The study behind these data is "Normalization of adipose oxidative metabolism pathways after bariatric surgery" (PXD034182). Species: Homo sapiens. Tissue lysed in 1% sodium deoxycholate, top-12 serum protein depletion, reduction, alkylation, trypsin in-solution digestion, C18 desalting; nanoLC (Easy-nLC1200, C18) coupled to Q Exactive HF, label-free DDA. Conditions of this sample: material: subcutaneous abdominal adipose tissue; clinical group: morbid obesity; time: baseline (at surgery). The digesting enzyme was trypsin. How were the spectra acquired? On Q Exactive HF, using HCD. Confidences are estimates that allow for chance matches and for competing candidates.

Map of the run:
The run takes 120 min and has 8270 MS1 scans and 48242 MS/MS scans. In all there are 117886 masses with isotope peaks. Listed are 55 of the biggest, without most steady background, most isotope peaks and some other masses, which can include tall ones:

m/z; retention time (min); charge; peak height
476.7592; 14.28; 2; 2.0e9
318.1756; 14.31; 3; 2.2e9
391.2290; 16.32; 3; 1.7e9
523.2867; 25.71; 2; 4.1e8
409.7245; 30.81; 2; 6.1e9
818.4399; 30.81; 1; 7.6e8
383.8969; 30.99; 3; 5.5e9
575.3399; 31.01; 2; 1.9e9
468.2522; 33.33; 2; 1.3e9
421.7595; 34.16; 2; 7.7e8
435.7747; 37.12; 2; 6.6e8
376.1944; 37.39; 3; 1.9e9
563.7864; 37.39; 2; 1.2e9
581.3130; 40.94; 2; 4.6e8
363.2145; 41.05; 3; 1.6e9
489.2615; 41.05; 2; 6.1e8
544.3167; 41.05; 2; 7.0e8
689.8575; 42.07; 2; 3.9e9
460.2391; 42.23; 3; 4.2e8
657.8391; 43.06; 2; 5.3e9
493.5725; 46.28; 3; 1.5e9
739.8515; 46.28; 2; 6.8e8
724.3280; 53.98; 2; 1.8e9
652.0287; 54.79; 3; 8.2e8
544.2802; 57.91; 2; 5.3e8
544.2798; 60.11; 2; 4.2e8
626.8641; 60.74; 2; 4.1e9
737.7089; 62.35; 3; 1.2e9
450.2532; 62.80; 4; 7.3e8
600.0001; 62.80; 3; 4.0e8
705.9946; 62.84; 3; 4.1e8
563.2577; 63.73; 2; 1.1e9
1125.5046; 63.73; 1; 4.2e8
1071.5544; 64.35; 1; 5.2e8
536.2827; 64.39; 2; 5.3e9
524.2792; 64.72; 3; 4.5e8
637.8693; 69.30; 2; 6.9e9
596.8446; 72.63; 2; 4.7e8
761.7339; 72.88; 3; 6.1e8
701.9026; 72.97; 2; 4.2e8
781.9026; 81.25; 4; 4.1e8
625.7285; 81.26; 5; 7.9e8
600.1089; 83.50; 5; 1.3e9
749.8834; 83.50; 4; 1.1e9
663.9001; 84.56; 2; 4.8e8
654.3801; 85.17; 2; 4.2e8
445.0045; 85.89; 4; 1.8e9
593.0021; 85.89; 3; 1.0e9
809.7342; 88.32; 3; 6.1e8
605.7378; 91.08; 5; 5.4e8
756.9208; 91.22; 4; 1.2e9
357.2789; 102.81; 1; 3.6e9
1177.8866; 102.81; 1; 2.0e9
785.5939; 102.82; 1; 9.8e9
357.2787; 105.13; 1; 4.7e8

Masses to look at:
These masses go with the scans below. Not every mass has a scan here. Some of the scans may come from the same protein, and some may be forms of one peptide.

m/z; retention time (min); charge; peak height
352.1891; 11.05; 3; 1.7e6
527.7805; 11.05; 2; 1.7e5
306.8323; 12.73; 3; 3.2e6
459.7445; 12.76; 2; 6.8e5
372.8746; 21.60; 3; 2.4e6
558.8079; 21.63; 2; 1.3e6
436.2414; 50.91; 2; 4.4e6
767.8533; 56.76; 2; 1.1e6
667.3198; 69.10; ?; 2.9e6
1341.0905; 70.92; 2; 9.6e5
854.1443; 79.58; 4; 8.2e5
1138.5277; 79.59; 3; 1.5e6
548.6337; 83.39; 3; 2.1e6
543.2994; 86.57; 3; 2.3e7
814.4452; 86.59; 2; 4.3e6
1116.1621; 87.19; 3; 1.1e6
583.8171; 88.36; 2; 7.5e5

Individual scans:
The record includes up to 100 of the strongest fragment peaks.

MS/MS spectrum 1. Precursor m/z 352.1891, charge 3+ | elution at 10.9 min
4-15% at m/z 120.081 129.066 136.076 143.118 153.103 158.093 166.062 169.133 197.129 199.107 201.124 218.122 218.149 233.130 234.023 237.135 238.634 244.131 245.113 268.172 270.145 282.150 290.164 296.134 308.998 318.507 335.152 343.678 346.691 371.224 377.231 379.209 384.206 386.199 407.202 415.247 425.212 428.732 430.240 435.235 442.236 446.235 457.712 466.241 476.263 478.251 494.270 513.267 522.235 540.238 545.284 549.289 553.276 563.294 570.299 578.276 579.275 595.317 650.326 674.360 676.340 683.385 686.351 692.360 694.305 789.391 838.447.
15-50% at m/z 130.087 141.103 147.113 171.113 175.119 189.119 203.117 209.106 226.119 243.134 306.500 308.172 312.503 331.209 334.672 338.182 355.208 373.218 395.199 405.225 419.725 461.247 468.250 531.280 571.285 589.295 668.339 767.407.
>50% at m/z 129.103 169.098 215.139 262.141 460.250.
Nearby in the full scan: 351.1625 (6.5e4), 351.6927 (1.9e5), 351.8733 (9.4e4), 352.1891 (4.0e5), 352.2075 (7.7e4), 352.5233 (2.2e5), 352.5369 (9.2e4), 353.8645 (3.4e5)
First choice: APEVPTEGVR
Estimated confidence: very high, 98%
Assigned peaks: 141.103 (a2), 158.093 (y1-NH3), 169.098 (b2), 175.119 (y1), 270.145 (a3), 331.209 (y3), 379.209 (y7²⁺), 442.236 (y4-H2O), 460.250 (y4), 494.270 (b5), 595.317 (b6)

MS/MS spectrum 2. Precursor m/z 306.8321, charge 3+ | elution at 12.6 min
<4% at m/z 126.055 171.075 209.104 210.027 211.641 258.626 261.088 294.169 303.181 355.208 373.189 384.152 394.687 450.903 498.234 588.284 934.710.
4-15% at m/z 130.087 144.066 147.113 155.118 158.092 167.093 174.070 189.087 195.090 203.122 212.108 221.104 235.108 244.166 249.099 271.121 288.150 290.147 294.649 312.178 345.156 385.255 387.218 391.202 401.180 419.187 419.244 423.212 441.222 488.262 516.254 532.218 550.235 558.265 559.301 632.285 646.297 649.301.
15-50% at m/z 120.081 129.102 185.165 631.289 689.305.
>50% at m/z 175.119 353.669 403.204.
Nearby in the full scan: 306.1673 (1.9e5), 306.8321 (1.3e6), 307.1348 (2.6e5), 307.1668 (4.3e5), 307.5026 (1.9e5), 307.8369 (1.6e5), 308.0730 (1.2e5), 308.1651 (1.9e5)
First choice: IVMREDR
Estimated confidence: very high, 99%
Assigned peaks: 158.092 (y1-NH3), 175.119 (y1), 185.165 (a2), 288.150 (y4²⁺), 290.147 (y2), 345.156 (y5-NH3²⁺), 353.669 (y5²⁺), 387.218 (internal VMR), 394.687 (y6-NH3²⁺), 401.180 (y3-H2O), 403.204 (y6²⁺), 419.187 (y3), 532.218 (internal MRED), 558.265 (y4-NH3), 689.305 (y5-NH3)

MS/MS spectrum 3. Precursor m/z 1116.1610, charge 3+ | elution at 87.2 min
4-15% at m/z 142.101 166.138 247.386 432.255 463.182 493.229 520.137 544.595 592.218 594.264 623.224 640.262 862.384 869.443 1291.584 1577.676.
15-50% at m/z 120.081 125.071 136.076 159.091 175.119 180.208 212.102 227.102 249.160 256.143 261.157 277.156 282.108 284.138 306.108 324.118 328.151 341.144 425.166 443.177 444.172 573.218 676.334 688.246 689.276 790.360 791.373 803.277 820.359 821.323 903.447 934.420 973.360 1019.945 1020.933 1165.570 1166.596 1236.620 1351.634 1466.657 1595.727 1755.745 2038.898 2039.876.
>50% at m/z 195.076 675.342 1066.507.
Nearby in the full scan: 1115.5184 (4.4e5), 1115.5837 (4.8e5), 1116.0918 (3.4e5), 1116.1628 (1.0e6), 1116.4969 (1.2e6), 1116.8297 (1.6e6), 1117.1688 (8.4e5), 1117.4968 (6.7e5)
First choice: NPETDTYILFNPWC[Carbamidomethyl]EDDAVYLDNEKER
Estimated confidence: very high, 99%
Assigned peaks: 120.081 (Imm-F), 136.076 (Imm-Y), 159.091 (Imm-W), 175.119 (y1), 195.076 (b2-NH3), 212.102 (b2), 227.102 (internal PE), 249.160 (internal YI-CO), 256.143 (internal PW-CO), 261.157 (internal LF), 277.156 (internal YI), 284.138 (internal PW), 324.118 (b3-NH3), 328.151 (internal PET), 341.144 (b3), 425.166 (b4-NH3), 432.255 (y3), 443.177 (internal PETD), 493.229 (internal DTYI), 640.262 (b6-H2O), 675.342 (y5), 676.334 (y11²⁺), 790.360 (y6), 821.323 (b7), 903.447 (y7), 934.420 (b8), 1019.945 (y16²⁺), 1066.507 (y8), 1165.570 (y9), 1236.620 (y10), 1291.584 (b11-NH3), 1351.634 (y11), 1466.657 (y12), 1577.676 (b26-H2O²⁺), 1595.727 (y13), 1755.745 (y14), 2038.898 (y16)

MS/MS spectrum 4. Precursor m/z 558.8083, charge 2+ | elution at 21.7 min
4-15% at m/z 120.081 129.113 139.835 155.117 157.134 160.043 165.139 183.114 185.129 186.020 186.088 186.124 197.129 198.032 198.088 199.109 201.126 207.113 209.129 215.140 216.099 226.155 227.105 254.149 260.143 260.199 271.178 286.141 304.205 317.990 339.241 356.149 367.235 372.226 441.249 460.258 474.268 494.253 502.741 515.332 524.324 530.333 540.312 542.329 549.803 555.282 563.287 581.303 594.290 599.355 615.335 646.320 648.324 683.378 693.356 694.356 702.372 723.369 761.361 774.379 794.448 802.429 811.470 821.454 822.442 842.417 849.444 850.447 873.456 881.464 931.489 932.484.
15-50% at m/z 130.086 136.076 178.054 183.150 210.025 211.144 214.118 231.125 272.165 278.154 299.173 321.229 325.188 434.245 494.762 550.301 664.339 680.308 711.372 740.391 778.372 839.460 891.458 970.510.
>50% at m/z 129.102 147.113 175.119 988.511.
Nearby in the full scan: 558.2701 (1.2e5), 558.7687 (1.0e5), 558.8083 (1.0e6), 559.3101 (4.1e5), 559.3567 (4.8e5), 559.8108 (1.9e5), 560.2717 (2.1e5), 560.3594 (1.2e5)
First choice: KPLNTEGVMK
Estimated confidence: very high, 99%
Assigned peaks: 129.102 (y1-H2O), 130.086 (y1-NH3), 147.113 (y1), 183.150 (internal PL-CO), 198.088 (internal NT-H2O), 209.129 (b2-NH3), 211.144 (internal PL), 216.099 (internal NT), 226.155 (b2), 260.143 (y2-H2O), 278.154 (y2), 286.141 (internal EGV), 321.229 (b3-H2O), 325.188 (internal PLN), 339.241 (b3), 434.245 (y4), 494.762 (y9²⁺), 549.803 (precursor-H2O²⁺), 550.301 (precursor-NH3²⁺), 555.282 (internal PLNTE), 563.287 (y5), 646.320 (y6-H2O), 664.339 (y6), 683.378 (b6), 723.369 (b7-NH3), 740.391 (b7), 761.361 (y7-NH3), 778.372 (y7), 811.470 (a8), 821.454 (b8-H2O), 822.442 (b8-NH3), 839.460 (b8), 873.456 (y8-H2O), 891.458 (y8), 970.510 (b9), 988.511 (y9)

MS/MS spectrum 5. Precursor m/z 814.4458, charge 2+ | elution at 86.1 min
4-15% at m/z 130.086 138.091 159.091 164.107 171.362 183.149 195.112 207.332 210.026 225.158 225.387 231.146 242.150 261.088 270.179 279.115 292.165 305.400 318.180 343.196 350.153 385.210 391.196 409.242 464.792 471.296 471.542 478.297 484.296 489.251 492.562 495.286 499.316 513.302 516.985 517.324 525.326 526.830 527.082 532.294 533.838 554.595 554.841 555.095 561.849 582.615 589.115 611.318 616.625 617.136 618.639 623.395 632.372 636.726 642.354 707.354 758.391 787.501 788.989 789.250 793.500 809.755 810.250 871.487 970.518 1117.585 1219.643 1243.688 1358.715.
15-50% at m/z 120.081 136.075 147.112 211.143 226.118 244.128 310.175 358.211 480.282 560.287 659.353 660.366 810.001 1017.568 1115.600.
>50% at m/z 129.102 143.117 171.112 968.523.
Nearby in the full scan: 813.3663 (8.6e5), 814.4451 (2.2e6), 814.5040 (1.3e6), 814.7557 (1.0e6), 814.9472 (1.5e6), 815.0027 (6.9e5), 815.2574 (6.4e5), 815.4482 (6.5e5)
First choice: GLVDKFPLFMAVYK
Estimated confidence: very high, 99%
Assigned peaks: 120.081 (Imm-F), 129.102 (y1-H2O), 130.086 (y1-NH3), 136.075 (Imm-Y), 143.117 (a2), 147.112 (y1), 171.112 (b2), 183.149 (internal PL-CO), 211.143 (internal PL), 244.128 (internal DK), 270.179 (b3), 279.115 (internal FM), 292.165 (y2-H2O), 310.175 (y2), 343.196 (internal VDK), 350.153 (internal FMA), 358.211 (internal FPL), 385.210 (b4), 391.196 (internal DKF), 409.242 (y3), 480.282 (y4), 489.251 (internal PLFM), 495.286 (b5-H2O), 513.302 (b5), 560.287 (internal PLFMA), 611.318 (y5), 632.372 (a6), 642.354 (b6-H2O), 659.353 (internal PLFMAV), 660.366 (b6), 758.391 (y6), 871.487 (y7), 968.523 (y8), 1017.568 (b9), 1115.600 (y9), 1219.643 (b11), 1243.688 (y10), 1358.715 (y11)

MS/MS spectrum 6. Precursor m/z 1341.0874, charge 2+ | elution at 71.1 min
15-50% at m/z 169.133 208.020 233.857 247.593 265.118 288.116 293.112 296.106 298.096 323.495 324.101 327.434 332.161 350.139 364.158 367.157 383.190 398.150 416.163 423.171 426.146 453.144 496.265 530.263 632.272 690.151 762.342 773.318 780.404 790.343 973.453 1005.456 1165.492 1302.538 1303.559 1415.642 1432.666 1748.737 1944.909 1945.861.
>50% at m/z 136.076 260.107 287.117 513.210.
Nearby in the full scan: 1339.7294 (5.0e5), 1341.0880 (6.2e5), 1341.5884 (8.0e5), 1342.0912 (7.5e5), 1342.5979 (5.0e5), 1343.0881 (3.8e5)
First choice: VC[Carbamidomethyl]YEGQPVGEFIHC[Carbamidomethyl]LQNHPEHM
Estimated confidence: very high, 99%
Assigned peaks: 136.076 (Imm-Y), 260.107 (b2), 265.118 (internal YE-CO), 287.117 (y2), 293.112 (internal YE), 296.106 (internal C[Carbamidomethyl]Y-CO), 298.096 (internal HC[Carbamidomethyl]), 324.101 (internal C[Carbamidomethyl]Y), 398.150 (y3-H2O), 416.163 (y3), 423.171 (b3), 453.144 (internal C[Carbamidomethyl]YE), 513.210 (y4), 530.263 (internal PVGEF), 632.272 (y5-H2O), 1005.456 (y8), 1165.492 (y9), 1302.538 (y10), 1415.642 (y11), 1748.737 (y14), 1944.909 (y16)

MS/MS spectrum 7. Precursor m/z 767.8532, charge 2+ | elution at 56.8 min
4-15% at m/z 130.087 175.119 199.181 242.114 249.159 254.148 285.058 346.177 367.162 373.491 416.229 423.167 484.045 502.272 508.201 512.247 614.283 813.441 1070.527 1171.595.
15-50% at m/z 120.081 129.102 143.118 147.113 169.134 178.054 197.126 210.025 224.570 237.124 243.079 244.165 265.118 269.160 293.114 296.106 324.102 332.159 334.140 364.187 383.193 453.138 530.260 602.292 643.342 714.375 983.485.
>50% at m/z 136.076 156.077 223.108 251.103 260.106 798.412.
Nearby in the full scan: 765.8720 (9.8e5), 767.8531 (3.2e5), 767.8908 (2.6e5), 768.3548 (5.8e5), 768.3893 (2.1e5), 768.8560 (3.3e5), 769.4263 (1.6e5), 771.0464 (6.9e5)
First choice: VC[Carbamidomethyl]YEGQPVGEFIH
Estimated confidence: very high, 99%
Assigned peaks: 120.081 (Imm-F), 136.076 (Imm-Y), 156.077 (y1), 254.148 (internal PVG), 260.106 (b2), 269.160 (y2), 334.140 (internal GEF), 383.193 (internal PVGE), 416.229 (y3), 423.167 (b3), 530.260 (internal PVGEF), 602.292 (y5), 643.342 (internal PVGEFI), 798.412 (y7), 983.485 (y9)

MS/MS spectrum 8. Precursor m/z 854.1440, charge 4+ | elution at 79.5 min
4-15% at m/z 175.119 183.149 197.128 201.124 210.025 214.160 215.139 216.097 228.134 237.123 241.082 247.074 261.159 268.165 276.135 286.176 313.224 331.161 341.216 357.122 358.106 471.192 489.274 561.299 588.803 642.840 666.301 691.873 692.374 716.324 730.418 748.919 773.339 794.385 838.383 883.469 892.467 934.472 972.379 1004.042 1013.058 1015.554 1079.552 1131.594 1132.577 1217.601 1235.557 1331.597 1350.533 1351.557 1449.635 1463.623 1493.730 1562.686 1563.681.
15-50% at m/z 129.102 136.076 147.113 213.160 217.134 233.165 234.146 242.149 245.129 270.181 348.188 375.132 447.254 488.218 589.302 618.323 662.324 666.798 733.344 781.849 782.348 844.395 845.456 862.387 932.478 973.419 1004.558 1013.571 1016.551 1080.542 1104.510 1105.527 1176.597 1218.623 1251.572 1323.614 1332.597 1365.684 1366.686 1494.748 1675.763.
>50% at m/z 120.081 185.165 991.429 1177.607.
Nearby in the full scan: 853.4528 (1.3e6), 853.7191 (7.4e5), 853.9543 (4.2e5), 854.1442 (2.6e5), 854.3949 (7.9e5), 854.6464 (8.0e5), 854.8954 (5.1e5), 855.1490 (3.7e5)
First choice: IVTNYFSAHDNDANLQMDIFLEEDGNVNSK
Estimated confidence: high, 90%
Assigned peaks: 120.081 (Imm-F), 129.102 (y1-H2O), 136.076 (Imm-Y), 147.113 (y1), 185.165 (a2), 213.160 (b2), 234.146 (y2), 331.161 (y3-NH3), 348.188 (y3), 375.132 (internal QMD), 447.254 (y4), 488.218 (internal LQMD), 561.299 (y5), 618.323 (y6), 716.324 (y7-NH3), 733.344 (y7), 773.339 (b14-NH3²⁺), 781.849 (b14²⁺), 782.348 (b14²⁺ 13C), 838.383 (b15²⁺), 862.387 (y8), 973.419 (y9-H2O), 991.429 (y9), 1104.510 (y10), 1251.572 (y11), 1332.597 (b23-NH3²⁺), 1562.686 (b14), 1563.681 (b14 13C), 1675.763 (b15)

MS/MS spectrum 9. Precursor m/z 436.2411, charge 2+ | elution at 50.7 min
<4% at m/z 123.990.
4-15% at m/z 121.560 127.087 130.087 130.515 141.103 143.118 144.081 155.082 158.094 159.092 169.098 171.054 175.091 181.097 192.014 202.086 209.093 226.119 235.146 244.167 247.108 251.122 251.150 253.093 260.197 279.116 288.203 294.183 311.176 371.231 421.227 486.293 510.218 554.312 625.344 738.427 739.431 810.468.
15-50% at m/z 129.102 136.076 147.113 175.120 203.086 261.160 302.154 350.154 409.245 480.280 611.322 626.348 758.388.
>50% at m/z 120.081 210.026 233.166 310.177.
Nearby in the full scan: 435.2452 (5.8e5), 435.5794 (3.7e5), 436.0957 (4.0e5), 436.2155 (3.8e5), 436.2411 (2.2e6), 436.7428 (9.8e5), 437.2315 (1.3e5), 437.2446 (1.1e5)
Against scan 5, this peptide measures about 756.41 Da lighter. Shared peaks include scan 5's y1, y2, y3, y4, y5 and y6. Moved by the same mass: that scan's b9 to 261.160 (b2 here).
First choice: LFMAVYK
Estimated confidence: very high, 99%
Assigned peaks: 120.081 (Imm-F), 129.102 (y1-H2O), 130.087 (y1-NH3), 136.076 (Imm-Y), 147.113 (y1), 175.091 (internal MA-CO), 203.086 (internal MA), 233.166 (a2), 251.122 (internal FM-CO), 261.160 (b2), 279.116 (internal FM), 302.154 (internal MAV), 310.177 (y2), 350.154 (internal FMA), 409.245 (y3), 480.280 (y4), 611.322 (y5), 758.388 (y6)

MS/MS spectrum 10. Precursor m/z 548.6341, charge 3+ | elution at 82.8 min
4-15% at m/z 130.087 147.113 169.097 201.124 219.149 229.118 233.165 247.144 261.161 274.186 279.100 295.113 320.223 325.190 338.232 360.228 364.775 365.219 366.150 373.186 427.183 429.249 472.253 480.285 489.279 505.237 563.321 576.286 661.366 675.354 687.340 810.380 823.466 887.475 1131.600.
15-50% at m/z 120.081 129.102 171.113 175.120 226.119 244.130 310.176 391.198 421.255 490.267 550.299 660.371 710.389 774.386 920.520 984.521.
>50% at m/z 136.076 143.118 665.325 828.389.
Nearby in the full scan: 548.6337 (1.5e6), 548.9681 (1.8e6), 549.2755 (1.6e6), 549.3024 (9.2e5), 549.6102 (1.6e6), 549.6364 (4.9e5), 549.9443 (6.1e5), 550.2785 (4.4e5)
Against scan 5, this peptide measures about 16.00 Da heavier. The peaks in common include that scan's b2, b6, y1, y2 and y4. Shifted by that mass: that scan's y6 to 774.386, y7 to 887.475, y8 to 984.521, y9 to 1131.600.
First choice: GLVDKFPLFM[Oxidation]AVYK
Estimated confidence: very high, 99%
Assigned peaks: 120.081 (Imm-F), 129.102 (y1-H2O), 130.087 (y1-NH3), 136.076 (Imm-Y), 143.118 (a2), 147.113 (y1), 171.113 (b2), 310.176 (y2), 366.150 (internal FM[Oxidation]A), 391.198 (internal DKF), 480.285 (y4), 490.267 (internal VDKF), 563.321 (y5-CH4SO), 576.286 (internal PLFM[Oxidation]A), 660.371 (b6), 675.354 (internal PLFM[Oxidation]AV), 710.389 (y6-CH4SO), 774.386 (y6), 887.475 (y7), 984.521 (y8), 1131.600 (y9)
Likely co-fragmented peptide: IFVEESIYDEFVR [z=3] - 175.120 (y1), 261.161 (b2), 274.186 (y2), 360.228 (b3), 421.255 (y3), 550.299 (y4), 665.325 (y5), 828.389 (y6)

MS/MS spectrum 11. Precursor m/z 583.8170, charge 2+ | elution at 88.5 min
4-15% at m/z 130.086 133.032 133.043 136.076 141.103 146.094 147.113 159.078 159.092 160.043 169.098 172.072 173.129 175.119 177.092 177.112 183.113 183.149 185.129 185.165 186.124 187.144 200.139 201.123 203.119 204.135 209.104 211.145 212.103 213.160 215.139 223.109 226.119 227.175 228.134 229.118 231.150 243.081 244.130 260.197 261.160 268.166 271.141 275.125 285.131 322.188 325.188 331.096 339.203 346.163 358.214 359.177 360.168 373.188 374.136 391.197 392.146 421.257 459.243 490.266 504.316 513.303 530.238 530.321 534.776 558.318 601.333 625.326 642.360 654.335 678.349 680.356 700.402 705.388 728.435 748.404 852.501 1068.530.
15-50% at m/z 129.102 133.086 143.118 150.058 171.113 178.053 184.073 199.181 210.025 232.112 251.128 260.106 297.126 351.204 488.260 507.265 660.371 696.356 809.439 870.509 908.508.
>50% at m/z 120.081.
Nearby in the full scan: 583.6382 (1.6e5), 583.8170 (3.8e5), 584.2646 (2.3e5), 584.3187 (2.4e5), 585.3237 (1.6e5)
Compared with scan 5, this peptide measures about 461.26 Da lighter. Recurring here: scan 5's b2, b5 and b6. Moved by the same mass: scan 5's y5 to 150.058 (y1 here), y6 to 297.126 (y2 here), y8 to 507.265 (y4 here), y9 to 654.335 (y5 here).
First choice: GLVDKFPLFM
Estimated confidence: very high, 98%
Assigned peaks: 120.081 (Imm-F), 143.118 (a2), 150.058 (y1), 171.113 (b2), 297.126 (y2), 358.214 (internal FPL), 391.197 (internal DKF), 490.266 (internal VDKF), 507.265 (y4), 513.303 (b5), 642.360 (b6-H2O), 654.335 (y5), 660.371 (b6), 852.501 (b8-H2O), 870.509 (b8)

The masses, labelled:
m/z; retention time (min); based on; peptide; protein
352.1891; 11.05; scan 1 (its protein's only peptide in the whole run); APEVPTEGVR; RINL (rests on one peptide)
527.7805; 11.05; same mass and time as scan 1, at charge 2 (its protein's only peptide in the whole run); APEVPTEGVR; RINL (rests on one peptide)
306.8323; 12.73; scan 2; IVMREDR; F13A1
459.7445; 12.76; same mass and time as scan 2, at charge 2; IVMREDR; F13A1
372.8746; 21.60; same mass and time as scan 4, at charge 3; KPLNTEGVMK; F13A1
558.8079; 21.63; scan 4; KPLNTEGVMK; F13A1
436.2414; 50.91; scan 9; LFMAVYK; GPD1
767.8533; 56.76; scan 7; VC[Carbamidomethyl]YEGQPVGEFIH; GPD1
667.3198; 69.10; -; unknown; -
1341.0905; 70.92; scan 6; VC[Carbamidomethyl]YEGQPVGEFIHC[Carbamidomethyl]LQNHPEHM; GPD1
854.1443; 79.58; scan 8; IVTNYFSAHDNDANLQMDIFLEEDGNVNSK; F13A1
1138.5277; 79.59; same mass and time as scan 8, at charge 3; IVTNYFSAHDNDANLQMDIFLEEDGNVNSK; F13A1
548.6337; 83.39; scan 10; GLVDKFPLFM[Oxidation]AVYK; GPD1
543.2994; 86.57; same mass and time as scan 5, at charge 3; GLVDKFPLFMAVYK; GPD1
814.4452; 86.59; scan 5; GLVDKFPLFMAVYK; GPD1
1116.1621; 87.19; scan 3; NPETDTYILFNPWC[Carbamidomethyl]EDDAVYLDNEKER; F13A1
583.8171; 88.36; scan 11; GLVDKFPLFM; GPD1

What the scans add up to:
- Scans 2, 3, 4 and 8: 4 peptides of Coagulation factor XIII A chain (F13A1, P00488). These scans cover residues 135-141, 176-202, 335-364 and 505-514 of its 732 residues.
- Scans 5, 6, 7, 9, 10 and 11: 5 peptides of Glycerol-3-phosphate dehydrogenase [NAD(+)], cytoplasmic (GPD1, P21695). These scans cover residues 314-349 of its 349 residues.